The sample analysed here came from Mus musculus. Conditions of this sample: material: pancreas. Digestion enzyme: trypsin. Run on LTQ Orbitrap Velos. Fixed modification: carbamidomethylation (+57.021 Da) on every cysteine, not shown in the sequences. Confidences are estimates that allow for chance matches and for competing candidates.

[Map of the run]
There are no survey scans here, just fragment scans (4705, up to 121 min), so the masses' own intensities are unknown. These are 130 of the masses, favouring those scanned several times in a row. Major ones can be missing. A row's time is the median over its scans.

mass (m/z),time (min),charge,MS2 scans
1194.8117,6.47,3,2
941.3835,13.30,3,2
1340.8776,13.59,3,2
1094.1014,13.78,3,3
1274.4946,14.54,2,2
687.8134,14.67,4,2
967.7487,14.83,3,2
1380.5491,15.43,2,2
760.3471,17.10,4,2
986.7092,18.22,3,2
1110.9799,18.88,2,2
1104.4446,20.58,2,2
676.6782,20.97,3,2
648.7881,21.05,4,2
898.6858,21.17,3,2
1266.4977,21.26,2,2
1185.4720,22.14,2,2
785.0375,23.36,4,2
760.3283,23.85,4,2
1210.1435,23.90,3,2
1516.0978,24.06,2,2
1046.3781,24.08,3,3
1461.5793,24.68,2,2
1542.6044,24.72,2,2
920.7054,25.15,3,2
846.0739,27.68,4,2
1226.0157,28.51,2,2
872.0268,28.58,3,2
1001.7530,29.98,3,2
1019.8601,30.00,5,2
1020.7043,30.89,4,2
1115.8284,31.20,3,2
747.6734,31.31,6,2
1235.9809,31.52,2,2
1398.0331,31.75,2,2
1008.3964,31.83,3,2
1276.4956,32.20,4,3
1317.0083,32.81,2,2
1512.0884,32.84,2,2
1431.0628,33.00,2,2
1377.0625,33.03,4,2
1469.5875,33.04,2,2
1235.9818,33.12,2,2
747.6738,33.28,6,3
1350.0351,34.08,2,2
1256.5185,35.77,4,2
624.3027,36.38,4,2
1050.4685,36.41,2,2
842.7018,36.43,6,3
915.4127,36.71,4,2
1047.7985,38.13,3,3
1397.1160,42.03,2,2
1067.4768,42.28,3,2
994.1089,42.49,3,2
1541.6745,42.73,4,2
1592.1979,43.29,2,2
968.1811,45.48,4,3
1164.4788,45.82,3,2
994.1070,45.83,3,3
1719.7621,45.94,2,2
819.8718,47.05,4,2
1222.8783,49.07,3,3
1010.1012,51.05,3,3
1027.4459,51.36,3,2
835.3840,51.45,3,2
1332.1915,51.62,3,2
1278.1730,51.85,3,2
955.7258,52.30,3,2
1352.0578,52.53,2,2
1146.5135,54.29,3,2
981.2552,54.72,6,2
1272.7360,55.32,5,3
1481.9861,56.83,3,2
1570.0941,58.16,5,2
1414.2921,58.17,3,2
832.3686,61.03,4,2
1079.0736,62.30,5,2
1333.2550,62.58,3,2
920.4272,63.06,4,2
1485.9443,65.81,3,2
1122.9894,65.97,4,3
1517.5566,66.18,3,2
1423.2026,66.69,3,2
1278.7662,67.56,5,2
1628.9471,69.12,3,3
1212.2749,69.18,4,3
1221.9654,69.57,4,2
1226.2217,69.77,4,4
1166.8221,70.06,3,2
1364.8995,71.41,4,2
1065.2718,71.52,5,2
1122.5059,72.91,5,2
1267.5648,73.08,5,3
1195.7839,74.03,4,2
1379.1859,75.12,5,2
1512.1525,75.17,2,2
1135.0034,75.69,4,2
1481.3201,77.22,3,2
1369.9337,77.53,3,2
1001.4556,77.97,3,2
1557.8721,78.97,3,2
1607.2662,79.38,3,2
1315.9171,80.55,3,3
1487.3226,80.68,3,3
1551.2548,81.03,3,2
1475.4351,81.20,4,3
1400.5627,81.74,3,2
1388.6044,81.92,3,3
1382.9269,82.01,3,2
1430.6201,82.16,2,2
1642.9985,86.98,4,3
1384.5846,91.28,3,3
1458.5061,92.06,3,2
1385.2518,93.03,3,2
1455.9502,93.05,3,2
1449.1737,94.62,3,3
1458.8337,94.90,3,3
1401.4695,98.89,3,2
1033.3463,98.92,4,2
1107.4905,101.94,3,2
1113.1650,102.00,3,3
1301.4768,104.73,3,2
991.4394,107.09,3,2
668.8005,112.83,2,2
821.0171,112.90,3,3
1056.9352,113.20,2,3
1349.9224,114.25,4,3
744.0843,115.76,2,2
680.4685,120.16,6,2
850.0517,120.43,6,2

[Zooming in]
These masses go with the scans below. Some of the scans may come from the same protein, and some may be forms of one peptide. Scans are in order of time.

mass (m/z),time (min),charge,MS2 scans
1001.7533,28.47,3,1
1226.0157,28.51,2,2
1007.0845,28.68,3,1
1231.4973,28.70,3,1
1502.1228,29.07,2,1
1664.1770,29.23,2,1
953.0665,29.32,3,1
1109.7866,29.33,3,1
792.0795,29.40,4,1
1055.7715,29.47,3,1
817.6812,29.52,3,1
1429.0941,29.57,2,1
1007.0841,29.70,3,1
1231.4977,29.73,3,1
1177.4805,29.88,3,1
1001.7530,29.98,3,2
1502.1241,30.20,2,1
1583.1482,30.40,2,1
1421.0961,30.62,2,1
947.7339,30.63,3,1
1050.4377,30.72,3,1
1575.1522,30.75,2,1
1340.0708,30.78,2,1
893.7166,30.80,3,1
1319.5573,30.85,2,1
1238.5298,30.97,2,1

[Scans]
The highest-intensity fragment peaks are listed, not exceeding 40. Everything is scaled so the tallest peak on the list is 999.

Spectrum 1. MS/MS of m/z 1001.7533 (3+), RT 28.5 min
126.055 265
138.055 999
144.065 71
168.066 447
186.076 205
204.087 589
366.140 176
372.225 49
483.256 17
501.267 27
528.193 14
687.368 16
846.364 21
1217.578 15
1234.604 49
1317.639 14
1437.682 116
Fragment ions: [(372.225, "y3 +PQK"), (501.267, "y4 +E"), (687.368, "y6 +SV"), (483.256, "y4-H2O"), (846.364, "b8-NH3"), (138.055, "ox HexNAc fragment"), (144.065, "ox HexNAc fragment"), (168.066, "ox HexNAc-2H2O"), (186.076, "ox HexNAc-H2O"), (204.087, "ox HexNAc"), (366.140, "ox HexHexNAc"), (528.193, "ox Hex2HexNAc"), (1234.604, "Y0"), (1437.682, "Y1")]
Sequence: FANNTSVEPQK, glycosylated (about 1769 Da of glycan, composition uncertain)
Certainty: probable, 90%
Source protein: Inactive pancreatic lipase-related protein 1 (Pnliprp1, Q5BKQ4)

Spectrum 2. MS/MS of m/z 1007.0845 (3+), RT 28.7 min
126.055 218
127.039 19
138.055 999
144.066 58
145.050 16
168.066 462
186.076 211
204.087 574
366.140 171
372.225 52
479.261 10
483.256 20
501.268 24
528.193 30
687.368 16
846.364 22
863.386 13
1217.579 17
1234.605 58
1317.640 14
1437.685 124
Fragment ions: [(372.225, "y3 +PQK"), (501.268, "y4 +E"), (687.368, "y6 +SV"), (863.386, "b8"), (483.256, "y4-H2O"), (846.364, "b8-NH3"), (138.055, "ox HexNAc fragment"), (144.066, "ox HexNAc fragment"), (168.066, "ox HexNAc-2H2O"), (186.076, "ox HexNAc-H2O"), (204.087, "ox HexNAc"), (366.140, "ox HexHexNAc"), (528.193, "ox Hex2HexNAc"), (1234.605, "Y0"), (1437.685, "Y1")]
Sequence: FANNTSVEPQK + an N-glycan of composition HexNAc4Hex6 (+1784.634 Da) (site open)
Certainty: probable, 90%
Source protein: Inactive pancreatic lipase-related protein 1 (Pnliprp1, Q5BKQ4)

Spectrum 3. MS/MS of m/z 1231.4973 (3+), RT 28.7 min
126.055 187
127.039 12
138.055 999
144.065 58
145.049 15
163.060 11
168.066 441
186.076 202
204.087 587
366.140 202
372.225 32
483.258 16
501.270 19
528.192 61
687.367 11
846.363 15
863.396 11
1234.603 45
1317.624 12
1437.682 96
Fragment ions: [(372.225, "y3 +PQK"), (501.270, "y4 +E"), (687.367, "y6 +SV"), (863.396, "b8"), (483.258, "y4-H2O"), (846.363, "b8-NH3"), (138.055, "ox HexNAc fragment"), (144.065, "ox HexNAc fragment"), (168.066, "ox HexNAc-2H2O"), (186.076, "ox HexNAc-H2O"), (204.087, "ox HexNAc"), (366.140, "ox HexHexNAc"), (528.192, "ox Hex2HexNAc"), (1234.603, "Y0"), (1437.682, "Y1")]
Sequence: FANNTSVEPQK carrying about 2458 Da of N-glycan of unsettled composition
Certainty: probable, 90%
Source protein: Inactive pancreatic lipase-related protein 1 (Pnliprp1, Q5BKQ4)

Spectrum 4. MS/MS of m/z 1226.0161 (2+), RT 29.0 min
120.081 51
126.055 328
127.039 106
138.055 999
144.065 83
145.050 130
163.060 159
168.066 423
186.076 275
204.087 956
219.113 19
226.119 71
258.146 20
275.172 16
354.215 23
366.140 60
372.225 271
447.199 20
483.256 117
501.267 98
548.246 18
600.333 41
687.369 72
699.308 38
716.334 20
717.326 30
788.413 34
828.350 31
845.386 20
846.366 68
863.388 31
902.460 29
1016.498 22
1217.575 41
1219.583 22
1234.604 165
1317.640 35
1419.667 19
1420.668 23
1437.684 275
Fragment ions: [(275.172, "y2 +QK"), (372.225, "y3 +P"), (501.267, "y4 +E"), (600.333, "y5 +V"), (687.369, "y6 +S"), (788.413, "y7 +T"), (902.460, "y8 +N"), (1016.498, "y9 +N"), (219.113, "b2 +FA"), (447.199, "b4 +NN"), (548.246, "b5 +T"), (863.388, "b8 +SVE"), (258.146, "y2-NH3"), (354.215, "y3-H2O"), (483.256, "y4-H2O"), (716.334, "b7-H2O"), (717.326, "b7-NH3"), (845.386, "b8-H2O"), (846.366, "b8-NH3"), (138.055, "ox HexNAc fragment"), (144.065, "ox HexNAc fragment"), (168.066, "ox HexNAc-2H2O"), (186.076, "ox HexNAc-H2O"), (204.087, "ox HexNAc"), (366.140, "ox HexHexNAc"), (1234.604, "Y0"), (1437.684, "Y1"), (226.119, "PQ internal"), (120.081, "immonium F")]
Sequence: FANNTSVEPQK with an N-glycan of composition HexNAc2Hex5 (+1216.423 Da) (unlocalised)
Certainty: probable, 90%
Source protein: Inactive pancreatic lipase-related protein 1 (Pnliprp1, Q5BKQ4)

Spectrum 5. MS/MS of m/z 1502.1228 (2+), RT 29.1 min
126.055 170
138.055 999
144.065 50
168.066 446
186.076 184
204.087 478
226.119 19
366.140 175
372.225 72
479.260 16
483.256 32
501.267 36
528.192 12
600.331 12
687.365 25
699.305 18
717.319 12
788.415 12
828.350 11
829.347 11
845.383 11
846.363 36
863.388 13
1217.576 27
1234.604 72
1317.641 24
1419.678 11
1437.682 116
Fragment ions: [(372.225, "y3 +PQK"), (501.267, "y4 +E"), (600.331, "y5 +V"), (687.365, "y6 +S"), (788.415, "y7 +T"), (863.388, "b8"), (483.256, "y4-H2O"), (717.319, "b7-NH3"), (845.383, "b8-H2O"), (846.363, "b8-NH3"), (138.055, "ox HexNAc fragment"), (144.065, "ox HexNAc fragment"), (168.066, "ox HexNAc-2H2O"), (186.076, "ox HexNAc-H2O"), (204.087, "ox HexNAc"), (366.140, "ox HexHexNAc"), (528.192, "ox Hex2HexNAc"), (1234.604, "Y0"), (1437.682, "Y1"), (226.119, "PQ internal")]
Sequence: FANNTSVEPQK plus an N-glycan near 1769 Da; its composition is open
Certainty: probable, 90%
Source protein: Inactive pancreatic lipase-related protein 1 (Pnliprp1, Q5BKQ4)

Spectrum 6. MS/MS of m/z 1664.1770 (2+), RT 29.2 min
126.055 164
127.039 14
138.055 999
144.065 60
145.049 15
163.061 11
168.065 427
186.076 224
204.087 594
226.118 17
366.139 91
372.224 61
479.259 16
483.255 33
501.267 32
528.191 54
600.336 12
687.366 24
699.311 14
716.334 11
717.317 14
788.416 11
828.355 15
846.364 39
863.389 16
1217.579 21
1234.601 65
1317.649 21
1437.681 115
Fragment ions: [(372.224, "y3 +PQK"), (501.267, "y4 +E"), (600.336, "y5 +V"), (687.366, "y6 +S"), (788.416, "y7 +T"), (863.389, "b8"), (483.255, "y4-H2O"), (716.334, "b7-H2O"), (717.317, "b7-NH3"), (846.364, "b8-NH3"), (138.055, "ox HexNAc fragment"), (144.065, "ox HexNAc fragment"), (168.065, "ox HexNAc-2H2O"), (186.076, "ox HexNAc-H2O"), (204.087, "ox HexNAc"), (366.139, "ox HexHexNAc"), (528.191, "ox Hex2HexNAc"), (1234.601, "Y0"), (1437.681, "Y1"), (226.118, "PQ internal")]
Sequence: FANNTSVEPQK plus an N-glycan near 2093 Da; its composition is open
Certainty: probable, 90%
Source protein: Inactive pancreatic lipase-related protein 1 (Pnliprp1, Q5BKQ4)

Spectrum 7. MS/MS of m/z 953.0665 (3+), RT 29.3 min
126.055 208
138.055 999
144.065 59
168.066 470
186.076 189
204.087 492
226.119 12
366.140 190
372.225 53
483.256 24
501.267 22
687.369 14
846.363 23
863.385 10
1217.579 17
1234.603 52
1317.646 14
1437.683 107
Fragment ions: [(372.225, "y3 +PQK"), (501.267, "y4 +E"), (687.369, "y6 +SV"), (863.385, "b8"), (483.256, "y4-H2O"), (846.363, "b8-NH3"), (138.055, "ox HexNAc fragment"), (144.065, "ox HexNAc fragment"), (168.066, "ox HexNAc-2H2O"), (186.076, "ox HexNAc-H2O"), (204.087, "ox HexNAc"), (366.140, "ox HexHexNAc"), (1234.603, "Y0"), (1437.683, "Y1"), (226.119, "PQ internal")]
Sequence: FANNTSVEPQK and an N-glycan of composition HexNAc4Hex5 (+1622.582 Da), position not fixed by the fragments
Certainty: probable, 90%
Source protein: Inactive pancreatic lipase-related protein 1 (Pnliprp1, Q5BKQ4)

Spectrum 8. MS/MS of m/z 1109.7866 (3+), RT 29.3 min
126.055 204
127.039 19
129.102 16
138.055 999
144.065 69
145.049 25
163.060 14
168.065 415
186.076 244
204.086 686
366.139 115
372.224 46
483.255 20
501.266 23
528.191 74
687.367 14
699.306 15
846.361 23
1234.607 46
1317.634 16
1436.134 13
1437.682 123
Fragment ions: [(372.224, "y3 +PQK"), (501.266, "y4 +E"), (687.367, "y6 +SV"), (129.102, "y1-H2O"), (483.255, "y4-H2O"), (846.361, "b8-NH3"), (138.055, "ox HexNAc fragment"), (144.065, "ox HexNAc fragment"), (168.065, "ox HexNAc-2H2O"), (186.076, "ox HexNAc-H2O"), (204.086, "ox HexNAc"), (366.139, "ox HexHexNAc"), (528.191, "ox Hex2HexNAc"), (1234.607, "Y0"), (1437.682, "Y1")]
Sequence: FANNTSVEPQK with an N-glycan of about 2093 Da, composition not settled
Certainty: probable, 90%
Source protein: Inactive pancreatic lipase-related protein 1 (Pnliprp1, Q5BKQ4)

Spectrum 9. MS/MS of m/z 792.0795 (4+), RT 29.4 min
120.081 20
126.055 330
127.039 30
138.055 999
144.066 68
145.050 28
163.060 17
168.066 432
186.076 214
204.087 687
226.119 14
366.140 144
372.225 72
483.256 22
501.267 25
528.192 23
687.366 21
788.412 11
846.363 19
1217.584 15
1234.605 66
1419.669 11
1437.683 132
Fragment ions: [(372.225, "y3 +PQK"), (501.267, "y4 +E"), (687.366, "y6 +SV"), (788.412, "y7 +T"), (483.256, "y4-H2O"), (846.363, "b8-NH3"), (138.055, "ox HexNAc fragment"), (144.066, "ox HexNAc fragment"), (168.066, "ox HexNAc-2H2O"), (186.076, "ox HexNAc-H2O"), (204.087, "ox HexNAc"), (366.140, "ox HexHexNAc"), (528.192, "ox Hex2HexNAc"), (1234.605, "Y0"), (1437.683, "Y1"), (226.119, "PQ internal"), (120.081, "immonium F")]
Sequence: FANNTSVEPQK with an N-glycan of about 1931 Da, composition not settled
Certainty: probable, 90%
Source protein: Inactive pancreatic lipase-related protein 1 (Pnliprp1, Q5BKQ4)

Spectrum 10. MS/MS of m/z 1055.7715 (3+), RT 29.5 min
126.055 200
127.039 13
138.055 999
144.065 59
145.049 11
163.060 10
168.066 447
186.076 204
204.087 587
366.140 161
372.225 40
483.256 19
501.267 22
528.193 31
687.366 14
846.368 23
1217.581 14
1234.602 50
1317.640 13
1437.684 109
Fragment ions: [(372.225, "y3 +PQK"), (501.267, "y4 +E"), (687.366, "y6 +SV"), (483.256, "y4-H2O"), (846.368, "b8-NH3"), (138.055, "ox HexNAc fragment"), (144.065, "ox HexNAc fragment"), (168.066, "ox HexNAc-2H2O"), (186.076, "ox HexNAc-H2O"), (204.087, "ox HexNAc"), (366.140, "ox HexHexNAc"), (528.193, "ox Hex2HexNAc"), (1234.602, "Y0"), (1437.684, "Y1")]
Sequence: FANNTSVEPQK, glycosylated (about 1931 Da of glycan, composition uncertain)
Certainty: probable, 90%
Source protein: Inactive pancreatic lipase-related protein 1 (Pnliprp1, Q5BKQ4)

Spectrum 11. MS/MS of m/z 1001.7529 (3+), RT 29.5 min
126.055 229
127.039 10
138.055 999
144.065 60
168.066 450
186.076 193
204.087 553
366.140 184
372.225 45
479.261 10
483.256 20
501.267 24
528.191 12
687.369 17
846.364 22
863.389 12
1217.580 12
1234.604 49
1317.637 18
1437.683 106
Fragment ions: [(372.225, "y3 +PQK"), (501.267, "y4 +E"), (687.369, "y6 +SV"), (863.389, "b8"), (483.256, "y4-H2O"), (846.364, "b8-NH3"), (138.055, "ox HexNAc fragment"), (144.065, "ox HexNAc fragment"), (168.066, "ox HexNAc-2H2O"), (186.076, "ox HexNAc-H2O"), (204.087, "ox HexNAc"), (366.140, "ox HexHexNAc"), (528.191, "ox Hex2HexNAc"), (1234.604, "Y0"), (1437.683, "Y1")]
Sequence: FANNTSVEPQK with an N-glycan of about 1769 Da, composition not settled
Certainty: probable, 90%
Source protein: Inactive pancreatic lipase-related protein 1 (Pnliprp1, Q5BKQ4)

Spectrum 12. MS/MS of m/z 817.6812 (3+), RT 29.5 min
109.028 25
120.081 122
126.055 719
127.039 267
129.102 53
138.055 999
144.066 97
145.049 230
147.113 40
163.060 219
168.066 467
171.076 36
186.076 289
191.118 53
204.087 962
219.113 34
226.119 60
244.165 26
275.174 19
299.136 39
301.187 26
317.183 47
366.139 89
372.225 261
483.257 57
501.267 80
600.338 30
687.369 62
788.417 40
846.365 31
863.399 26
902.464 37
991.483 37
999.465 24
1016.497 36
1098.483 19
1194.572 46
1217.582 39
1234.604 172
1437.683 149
Fragment ions: [(147.113, "y1 +K"), (275.174, "y2 +Q"), (372.225, "y3 +P"), (501.267, "y4 +E"), (600.338, "y5 +V"), (687.369, "y6 +S"), (788.417, "y7 +T"), (902.464, "y8 +N"), (1016.497, "y9 +N"), (219.113, "b2 +FA"), (863.399, "b8"), (129.102, "y1-H2O"), (483.257, "y4-H2O"), (999.465, "y9-NH3"), (846.365, "b8-NH3"), (191.118, "a2"), (138.055, "ox HexNAc fragment"), (144.066, "ox HexNAc fragment"), (168.066, "ox HexNAc-2H2O"), (186.076, "ox HexNAc-H2O"), (204.087, "ox HexNAc"), (366.139, "ox HexHexNAc"), (1234.604, "Y0"), (1437.683, "Y1"), (226.119, "PQ internal"), (120.081, "immonium F")]
Sequence: FANNTSVEPQK plus an N-glycan of composition HexNAc2Hex5 (+1216.423 Da), site not determined
Certainty: probable, 90%
Source protein: Inactive pancreatic lipase-related protein 1 (Pnliprp1, Q5BKQ4)

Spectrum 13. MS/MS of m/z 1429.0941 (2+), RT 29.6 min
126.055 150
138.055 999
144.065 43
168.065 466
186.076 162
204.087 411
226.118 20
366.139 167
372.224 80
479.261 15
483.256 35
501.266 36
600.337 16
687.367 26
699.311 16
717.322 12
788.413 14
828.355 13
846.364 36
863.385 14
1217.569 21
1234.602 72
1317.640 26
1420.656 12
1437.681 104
Fragment ions: [(372.224, "y3 +PQK"), (501.266, "y4 +E"), (600.337, "y5 +V"), (687.367, "y6 +S"), (788.413, "y7 +T"), (863.385, "b8"), (483.256, "y4-H2O"), (717.322, "b7-NH3"), (846.364, "b8-NH3"), (138.055, "ox HexNAc fragment"), (144.065, "ox HexNAc fragment"), (168.065, "ox HexNAc-2H2O"), (186.076, "ox HexNAc-H2O"), (204.087, "ox HexNAc"), (366.139, "ox HexHexNAc"), (1234.602, "Y0"), (1437.681, "Y1"), (226.118, "PQ internal")]
Sequence: FANNTSVEPQK + an N-glycan of composition HexNAc4Hex5 (+1622.582 Da) (site open)
Certainty: probable, 90%
Source protein: Inactive pancreatic lipase-related protein 1 (Pnliprp1, Q5BKQ4)

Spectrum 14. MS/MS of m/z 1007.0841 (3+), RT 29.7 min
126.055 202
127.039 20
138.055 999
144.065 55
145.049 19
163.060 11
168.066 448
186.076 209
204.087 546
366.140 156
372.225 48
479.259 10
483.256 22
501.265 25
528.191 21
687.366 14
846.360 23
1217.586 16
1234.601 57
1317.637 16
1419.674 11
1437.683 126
Fragment ions: [(372.225, "y3 +PQK"), (501.265, "y4 +E"), (687.366, "y6 +SV"), (483.256, "y4-H2O"), (846.360, "b8-NH3"), (138.055, "ox HexNAc fragment"), (144.065, "ox HexNAc fragment"), (168.066, "ox HexNAc-2H2O"), (186.076, "ox HexNAc-H2O"), (204.087, "ox HexNAc"), (366.140, "ox HexHexNAc"), (528.191, "ox Hex2HexNAc"), (1234.601, "Y0"), (1437.683, "Y1")]
Sequence: FANNTSVEPQK, carrying an N-glycan of composition HexNAc4Hex6 (+1784.634 Da) at an undetermined site
Certainty: probable, 90%
Source protein: Inactive pancreatic lipase-related protein 1 (Pnliprp1, Q5BKQ4)

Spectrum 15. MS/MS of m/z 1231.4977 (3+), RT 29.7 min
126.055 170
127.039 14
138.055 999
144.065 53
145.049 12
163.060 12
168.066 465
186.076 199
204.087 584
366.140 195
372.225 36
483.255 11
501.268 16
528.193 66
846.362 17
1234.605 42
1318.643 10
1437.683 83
Fragment ions: [(372.225, "y3 +PQK"), (501.268, "y4 +E"), (483.255, "y4-H2O"), (846.362, "b8-NH3"), (138.055, "ox HexNAc fragment"), (144.065, "ox HexNAc fragment"), (168.066, "ox HexNAc-2H2O"), (186.076, "ox HexNAc-H2O"), (204.087, "ox HexNAc"), (366.140, "ox HexHexNAc"), (528.193, "ox Hex2HexNAc"), (1234.605, "Y0"), (1437.683, "Y1")]
Sequence: FANNTSVEPQK with an N-glycan of about 2458 Da, composition not settled
Certainty: probable, 90%
Source protein: Inactive pancreatic lipase-related protein 1 (Pnliprp1, Q5BKQ4)

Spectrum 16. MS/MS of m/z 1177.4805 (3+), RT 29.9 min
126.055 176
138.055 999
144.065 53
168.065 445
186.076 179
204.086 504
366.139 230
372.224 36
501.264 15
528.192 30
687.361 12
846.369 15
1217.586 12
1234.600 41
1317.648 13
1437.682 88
Fragment ions: [(372.224, "y3 +PQK"), (501.264, "y4 +E"), (687.361, "y6 +SV"), (846.369, "b8-NH3"), (138.055, "ox HexNAc fragment"), (144.065, "ox HexNAc fragment"), (168.065, "ox HexNAc-2H2O"), (186.076, "ox HexNAc-H2O"), (204.086, "ox HexNAc"), (366.139, "ox HexHexNAc"), (528.192, "ox Hex2HexNAc"), (1234.600, "Y0"), (1437.682, "Y1")]
Sequence: FANNTSVEPQK, glycosylated (about 2296 Da of glycan, composition uncertain)
Certainty: probable, 90%
Source protein: Inactive pancreatic lipase-related protein 1 (Pnliprp1, Q5BKQ4)

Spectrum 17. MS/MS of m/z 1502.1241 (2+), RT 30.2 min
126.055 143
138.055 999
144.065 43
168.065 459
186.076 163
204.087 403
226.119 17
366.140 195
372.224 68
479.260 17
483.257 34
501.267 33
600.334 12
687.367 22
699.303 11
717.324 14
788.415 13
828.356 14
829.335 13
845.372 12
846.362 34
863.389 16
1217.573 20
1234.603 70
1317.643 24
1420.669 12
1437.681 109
Fragment ions: [(372.224, "y3 +PQK"), (501.267, "y4 +E"), (600.334, "y5 +V"), (687.367, "y6 +S"), (788.415, "y7 +T"), (863.389, "b8"), (483.257, "y4-H2O"), (717.324, "b7-NH3"), (845.372, "b8-H2O"), (846.362, "b8-NH3"), (138.055, "ox HexNAc fragment"), (144.065, "ox HexNAc fragment"), (168.065, "ox HexNAc-2H2O"), (186.076, "ox HexNAc-H2O"), (204.087, "ox HexNAc"), (366.140, "ox HexHexNAc"), (1234.603, "Y0"), (1437.681, "Y1"), (226.119, "PQ internal")]
Sequence: FANNTSVEPQK, glycosylated (about 1769 Da of glycan, composition uncertain)
Certainty: probable, 90%
Source protein: Inactive pancreatic lipase-related protein 1 (Pnliprp1, Q5BKQ4)

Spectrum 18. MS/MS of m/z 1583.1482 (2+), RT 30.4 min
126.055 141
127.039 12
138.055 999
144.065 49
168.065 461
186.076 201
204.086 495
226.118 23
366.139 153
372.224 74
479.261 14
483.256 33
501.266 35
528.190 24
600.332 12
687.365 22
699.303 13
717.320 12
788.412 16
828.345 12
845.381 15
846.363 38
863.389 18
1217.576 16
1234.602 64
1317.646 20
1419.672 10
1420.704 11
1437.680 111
Fragment ions: [(372.224, "y3 +PQK"), (501.266, "y4 +E"), (600.332, "y5 +V"), (687.365, "y6 +S"), (788.412, "y7 +T"), (863.389, "b8"), (483.256, "y4-H2O"), (717.320, "b7-NH3"), (845.381, "b8-H2O"), (846.363, "b8-NH3"), (138.055, "ox HexNAc fragment"), (144.065, "ox HexNAc fragment"), (168.065, "ox HexNAc-2H2O"), (186.076, "ox HexNAc-H2O"), (204.086, "ox HexNAc"), (366.139, "ox HexHexNAc"), (528.190, "ox Hex2HexNAc"), (1234.602, "Y0"), (1437.680, "Y1"), (226.118, "PQ internal")]
Sequence: FANNTSVEPQK plus an N-glycan near 1931 Da; its composition is open
Certainty: probable, 90%
Source protein: Inactive pancreatic lipase-related protein 1 (Pnliprp1, Q5BKQ4)

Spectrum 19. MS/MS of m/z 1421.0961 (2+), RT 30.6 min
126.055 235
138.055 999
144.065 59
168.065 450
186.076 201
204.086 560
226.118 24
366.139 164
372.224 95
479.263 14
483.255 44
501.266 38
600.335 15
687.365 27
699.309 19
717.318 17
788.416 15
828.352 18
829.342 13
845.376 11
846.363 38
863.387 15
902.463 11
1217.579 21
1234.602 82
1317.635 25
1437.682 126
Fragment ions: [(372.224, "y3 +PQK"), (501.266, "y4 +E"), (600.335, "y5 +V"), (687.365, "y6 +S"), (788.416, "y7 +T"), (902.463, "y8 +N"), (863.387, "b8"), (483.255, "y4-H2O"), (717.318, "b7-NH3"), (845.376, "b8-H2O"), (846.363, "b8-NH3"), (138.055, "ox HexNAc fragment"), (144.065, "ox HexNAc fragment"), (168.065, "ox HexNAc-2H2O"), (186.076, "ox HexNAc-H2O"), (204.086, "ox HexNAc"), (366.139, "ox HexHexNAc"), (1234.602, "Y0"), (1437.682, "Y1"), (226.118, "PQ internal")]
Sequence: FANNTSVEPQK carrying about 1607 Da of N-glycan of unsettled composition
Certainty: probable, 90%
Source protein: Inactive pancreatic lipase-related protein 1 (Pnliprp1, Q5BKQ4)

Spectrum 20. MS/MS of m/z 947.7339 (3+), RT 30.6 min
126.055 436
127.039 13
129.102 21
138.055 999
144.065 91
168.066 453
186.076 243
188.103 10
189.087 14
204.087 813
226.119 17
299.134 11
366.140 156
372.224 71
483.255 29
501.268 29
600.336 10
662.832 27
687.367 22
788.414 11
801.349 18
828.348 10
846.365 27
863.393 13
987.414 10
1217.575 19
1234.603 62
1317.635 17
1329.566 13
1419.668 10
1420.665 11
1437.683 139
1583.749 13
Fragment ions: [(372.224, "y3 +PQK"), (501.268, "y4 +E"), (600.336, "y5 +V"), (687.367, "y6 +S"), (788.414, "y7 +T"), (863.393, "b8"), (129.102, "y1-H2O"), (483.255, "y4-H2O"), (846.365, "b8-NH3"), (138.055, "ox HexNAc fragment"), (144.065, "ox HexNAc fragment"), (168.066, "ox HexNAc-2H2O"), (186.076, "ox HexNAc-H2O"), (204.087, "ox HexNAc"), (366.140, "ox HexHexNAc"), (1234.603, "Y0"), (1437.683, "Y1"), (1583.749, "Y1+Fuc"), (189.087, "TS internal"), (226.119, "PQ internal")]
Sequence: FANNTSVEPQK with an N-glycan of composition HexNAc4Hex4Fuc1 (+1606.587 Da); the site is not settled
Certainty: probable, 90%
Source protein: Inactive pancreatic lipase-related protein 1 (Pnliprp1, Q5BKQ4)

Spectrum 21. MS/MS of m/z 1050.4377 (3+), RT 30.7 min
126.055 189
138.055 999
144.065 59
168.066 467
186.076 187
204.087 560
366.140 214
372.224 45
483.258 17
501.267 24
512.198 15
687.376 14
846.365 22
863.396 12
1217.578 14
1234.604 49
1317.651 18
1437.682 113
Fragment ions: [(372.224, "y3 +PQK"), (501.267, "y4 +E"), (687.376, "y6 +SV"), (863.396, "b8"), (483.258, "y4-H2O"), (846.365, "b8-NH3"), (138.055, "ox HexNAc fragment"), (144.065, "ox HexNAc fragment"), (168.066, "ox HexNAc-2H2O"), (186.076, "ox HexNAc-H2O"), (204.087, "ox HexNAc"), (366.140, "ox HexHexNAc"), (512.198, "ox HexHexNAcFuc"), (1234.604, "Y0"), (1437.682, "Y1")]
Sequence: FANNTSVEPQK, glycosylated (about 1915 Da of glycan, composition uncertain)
Certainty: probable, 90%
Source protein: Inactive pancreatic lipase-related protein 1 (Pnliprp1, Q5BKQ4)

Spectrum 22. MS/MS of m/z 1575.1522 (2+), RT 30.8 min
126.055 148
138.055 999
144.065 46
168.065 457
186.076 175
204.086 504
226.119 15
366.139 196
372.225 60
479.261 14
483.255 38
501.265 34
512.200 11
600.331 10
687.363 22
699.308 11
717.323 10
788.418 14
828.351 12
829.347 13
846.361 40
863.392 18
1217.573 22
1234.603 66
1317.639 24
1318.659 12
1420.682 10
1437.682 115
Fragment ions: [(372.225, "y3 +PQK"), (501.265, "y4 +E"), (600.331, "y5 +V"), (687.363, "y6 +S"), (788.418, "y7 +T"), (863.392, "b8"), (483.255, "y4-H2O"), (717.323, "b7-NH3"), (846.361, "b8-NH3"), (138.055, "ox HexNAc fragment"), (144.065, "ox HexNAc fragment"), (168.065, "ox HexNAc-2H2O"), (186.076, "ox HexNAc-H2O"), (204.086, "ox HexNAc"), (366.139, "ox HexHexNAc"), (512.200, "ox HexHexNAcFuc"), (1234.603, "Y0"), (1437.682, "Y1"), (226.119, "PQ internal")]
Sequence: FANNTSVEPQK plus an N-glycan near 1915 Da; its composition is open
Certainty: probable, 90%
Source protein: Inactive pancreatic lipase-related protein 1 (Pnliprp1, Q5BKQ4)

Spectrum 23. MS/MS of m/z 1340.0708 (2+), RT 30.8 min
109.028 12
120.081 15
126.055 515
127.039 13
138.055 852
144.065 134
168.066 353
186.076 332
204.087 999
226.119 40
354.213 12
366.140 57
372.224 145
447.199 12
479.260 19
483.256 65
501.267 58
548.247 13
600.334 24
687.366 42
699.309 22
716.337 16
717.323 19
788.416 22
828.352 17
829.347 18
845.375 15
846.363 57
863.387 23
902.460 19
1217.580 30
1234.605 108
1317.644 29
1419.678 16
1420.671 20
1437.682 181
Fragment ions: [(372.224, "y3 +PQK"), (501.267, "y4 +E"), (600.334, "y5 +V"), (687.366, "y6 +S"), (788.416, "y7 +T"), (902.460, "y8 +N"), (447.199, "b4"), (548.247, "b5 +T"), (863.387, "b8 +SVE"), (354.213, "y3-H2O"), (483.256, "y4-H2O"), (716.337, "b7-H2O"), (717.323, "b7-NH3"), (845.375, "b8-H2O"), (846.363, "b8-NH3"), (138.055, "ox HexNAc fragment"), (144.065, "ox HexNAc fragment"), (168.066, "ox HexNAc-2H2O"), (186.076, "ox HexNAc-H2O"), (204.087, "ox HexNAc"), (366.140, "ox HexHexNAc"), (1234.605, "Y0"), (1437.682, "Y1"), (226.119, "PQ internal"), (120.081, "immonium F")]
Sequence: FANNTSVEPQK, glycosylated (about 1445 Da of glycan, composition uncertain)
Certainty: probable, 90%
Source protein: Inactive pancreatic lipase-related protein 1 (Pnliprp1, Q5BKQ4)

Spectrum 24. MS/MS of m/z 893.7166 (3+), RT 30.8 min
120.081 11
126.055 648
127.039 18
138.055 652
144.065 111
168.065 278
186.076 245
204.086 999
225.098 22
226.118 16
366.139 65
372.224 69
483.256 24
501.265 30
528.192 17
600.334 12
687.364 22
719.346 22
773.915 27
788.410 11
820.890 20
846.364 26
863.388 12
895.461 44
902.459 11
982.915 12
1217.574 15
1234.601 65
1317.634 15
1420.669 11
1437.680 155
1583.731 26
Fragment ions: [(372.224, "y3 +PQK"), (501.265, "y4 +E"), (600.334, "y5 +V"), (687.364, "y6 +S"), (788.410, "y7 +T"), (902.459, "y8 +N"), (863.388, "b8"), (483.256, "y4-H2O"), (846.364, "b8-NH3"), (138.055, "ox HexNAc fragment"), (144.065, "ox HexNAc fragment"), (168.065, "ox HexNAc-2H2O"), (186.076, "ox HexNAc-H2O"), (204.086, "ox HexNAc"), (366.139, "ox HexHexNAc"), (528.192, "ox Hex2HexNAc"), (719.346, "Y1 2+"), (820.890, "Y2 2+"), (1234.601, "Y0"), (1437.680, "Y1"), (1583.731, "Y1+Fuc"), (226.118, "PQ internal"), (120.081, "immonium F")]
Sequence: FANNTSVEPQK with an N-glycan of composition HexNAc4Hex3Fuc1 (+1444.534 Da); the site is not settled
Certainty: probable, 90%
Source protein: Inactive pancreatic lipase-related protein 1 (Pnliprp1, Q5BKQ4)

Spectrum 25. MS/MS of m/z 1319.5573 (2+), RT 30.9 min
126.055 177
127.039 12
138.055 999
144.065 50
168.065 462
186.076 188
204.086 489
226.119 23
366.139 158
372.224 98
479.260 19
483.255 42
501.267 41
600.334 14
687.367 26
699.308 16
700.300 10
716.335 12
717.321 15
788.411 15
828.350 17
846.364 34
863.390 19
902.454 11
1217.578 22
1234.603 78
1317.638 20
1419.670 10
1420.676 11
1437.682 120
Fragment ions: [(372.224, "y3 +PQK"), (501.267, "y4 +E"), (600.334, "y5 +V"), (687.367, "y6 +S"), (788.411, "y7 +T"), (902.454, "y8 +N"), (863.390, "b8"), (483.255, "y4-H2O"), (716.335, "b7-H2O"), (717.321, "b7-NH3"), (846.364, "b8-NH3"), (138.055, "ox HexNAc fragment"), (144.065, "ox HexNAc fragment"), (168.065, "ox HexNAc-2H2O"), (186.076, "ox HexNAc-H2O"), (204.086, "ox HexNAc"), (366.139, "ox HexHexNAc"), (1234.603, "Y0"), (1437.682, "Y1"), (226.119, "PQ internal")]
Sequence: FANNTSVEPQK, glycosylated (about 1404 Da of glycan, composition uncertain)
Certainty: probable, 90%
Source protein: Inactive pancreatic lipase-related protein 1 (Pnliprp1, Q5BKQ4)

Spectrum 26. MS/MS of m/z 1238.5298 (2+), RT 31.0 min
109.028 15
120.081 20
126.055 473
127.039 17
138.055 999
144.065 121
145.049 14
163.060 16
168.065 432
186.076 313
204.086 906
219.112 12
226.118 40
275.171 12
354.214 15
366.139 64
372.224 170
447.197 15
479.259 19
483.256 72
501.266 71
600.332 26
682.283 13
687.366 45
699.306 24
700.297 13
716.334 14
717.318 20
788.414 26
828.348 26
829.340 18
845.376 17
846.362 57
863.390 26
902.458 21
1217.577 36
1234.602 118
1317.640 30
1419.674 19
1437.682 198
Fragment ions: [(275.171, "y2 +QK"), (372.224, "y3 +P"), (501.266, "y4 +E"), (600.332, "y5 +V"), (687.366, "y6 +S"), (788.414, "y7 +T"), (902.458, "y8 +N"), (219.112, "b2 +FA"), (447.197, "b4 +NN"), (863.390, "b8"), (354.214, "y3-H2O"), (483.256, "y4-H2O"), (716.334, "b7-H2O"), (717.318, "b7-NH3"), (845.376, "b8-H2O"), (846.362, "b8-NH3"), (138.055, "ox HexNAc fragment"), (144.065, "ox HexNAc fragment"), (168.065, "ox HexNAc-2H2O"), (186.076, "ox HexNAc-H2O"), (204.086, "ox HexNAc"), (366.139, "ox HexHexNAc"), (1234.602, "Y0"), (1437.682, "Y1"), (226.118, "PQ internal"), (120.081, "immonium F")]
Sequence: FANNTSVEPQK with an N-glycan of about 1241 Da, composition not settled
Certainty: probable, 90%
Source protein: Inactive pancreatic lipase-related protein 1 (Pnliprp1, Q5BKQ4)

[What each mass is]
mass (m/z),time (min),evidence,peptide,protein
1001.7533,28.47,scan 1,"FANNTSVEPQK with an N-glycan of about 1769 Da, composition not settled",Pnliprp1
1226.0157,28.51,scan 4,"FANNTSVEPQK plus an N-glycan of composition HexNAc2Hex5 (+1216.423 Da), site not determined",Pnliprp1
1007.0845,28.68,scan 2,FANNTSVEPQK with an N-glycan of composition HexNAc4Hex6 (+1784.634 Da); the site is not settled,Pnliprp1
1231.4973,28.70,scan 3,"FANNTSVEPQK, glycosylated (about 2458 Da of glycan, composition uncertain)",Pnliprp1
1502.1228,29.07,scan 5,"FANNTSVEPQK, glycosylated (about 1769 Da of glycan, composition uncertain)",Pnliprp1
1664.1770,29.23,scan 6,"FANNTSVEPQK with an N-glycan of about 2093 Da, composition not settled",Pnliprp1
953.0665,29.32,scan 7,FANNTSVEPQK with an N-glycan of composition HexNAc4Hex5 (+1622.582 Da); the site is not settled,Pnliprp1
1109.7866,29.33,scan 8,"FANNTSVEPQK with an N-glycan of about 2093 Da, composition not settled",Pnliprp1
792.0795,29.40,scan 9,FANNTSVEPQK plus an N-glycan near 1931 Da; its composition is open,Pnliprp1
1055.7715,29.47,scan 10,"FANNTSVEPQK, glycosylated (about 1931 Da of glycan, composition uncertain)",Pnliprp1
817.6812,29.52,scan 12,FANNTSVEPQK with an N-glycan of composition HexNAc2Hex5 (+1216.423 Da); the site is not settled,Pnliprp1
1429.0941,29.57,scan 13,"FANNTSVEPQK and an N-glycan of composition HexNAc4Hex5 (+1622.582 Da), position not fixed by the fragments",Pnliprp1
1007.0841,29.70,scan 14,"FANNTSVEPQK and an N-glycan of composition HexNAc4Hex6 (+1784.634 Da), position not fixed by the fragments",Pnliprp1
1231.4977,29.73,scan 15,FANNTSVEPQK plus an N-glycan near 2458 Da; its composition is open,Pnliprp1
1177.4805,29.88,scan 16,"FANNTSVEPQK with an N-glycan of about 2296 Da, composition not settled",Pnliprp1
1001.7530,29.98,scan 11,FANNTSVEPQK carrying about 1769 Da of N-glycan of unsettled composition,Pnliprp1
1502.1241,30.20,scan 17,FANNTSVEPQK plus an N-glycan near 1769 Da; its composition is open,Pnliprp1
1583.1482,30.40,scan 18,"FANNTSVEPQK with an N-glycan of about 1931 Da, composition not settled",Pnliprp1
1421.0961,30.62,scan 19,FANNTSVEPQK plus an N-glycan near 1607 Da; its composition is open,Pnliprp1
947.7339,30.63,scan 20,FANNTSVEPQK + an N-glycan of composition HexNAc4Hex4Fuc1 (+1606.587 Da) (site open),Pnliprp1
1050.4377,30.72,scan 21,FANNTSVEPQK plus an N-glycan near 1915 Da; its composition is open,Pnliprp1
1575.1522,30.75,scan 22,FANNTSVEPQK plus an N-glycan near 1915 Da; its composition is open,Pnliprp1
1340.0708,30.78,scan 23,FANNTSVEPQK carrying about 1445 Da of N-glycan of unsettled composition,Pnliprp1
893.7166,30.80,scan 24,"FANNTSVEPQK plus an N-glycan of composition HexNAc4Hex3Fuc1 (+1444.534 Da), site not determined",Pnliprp1
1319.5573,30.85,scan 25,"FANNTSVEPQK with an N-glycan of about 1404 Da, composition not settled",Pnliprp1
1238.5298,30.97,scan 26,"FANNTSVEPQK, glycosylated (about 1241 Da of glycan, composition uncertain)",Pnliprp1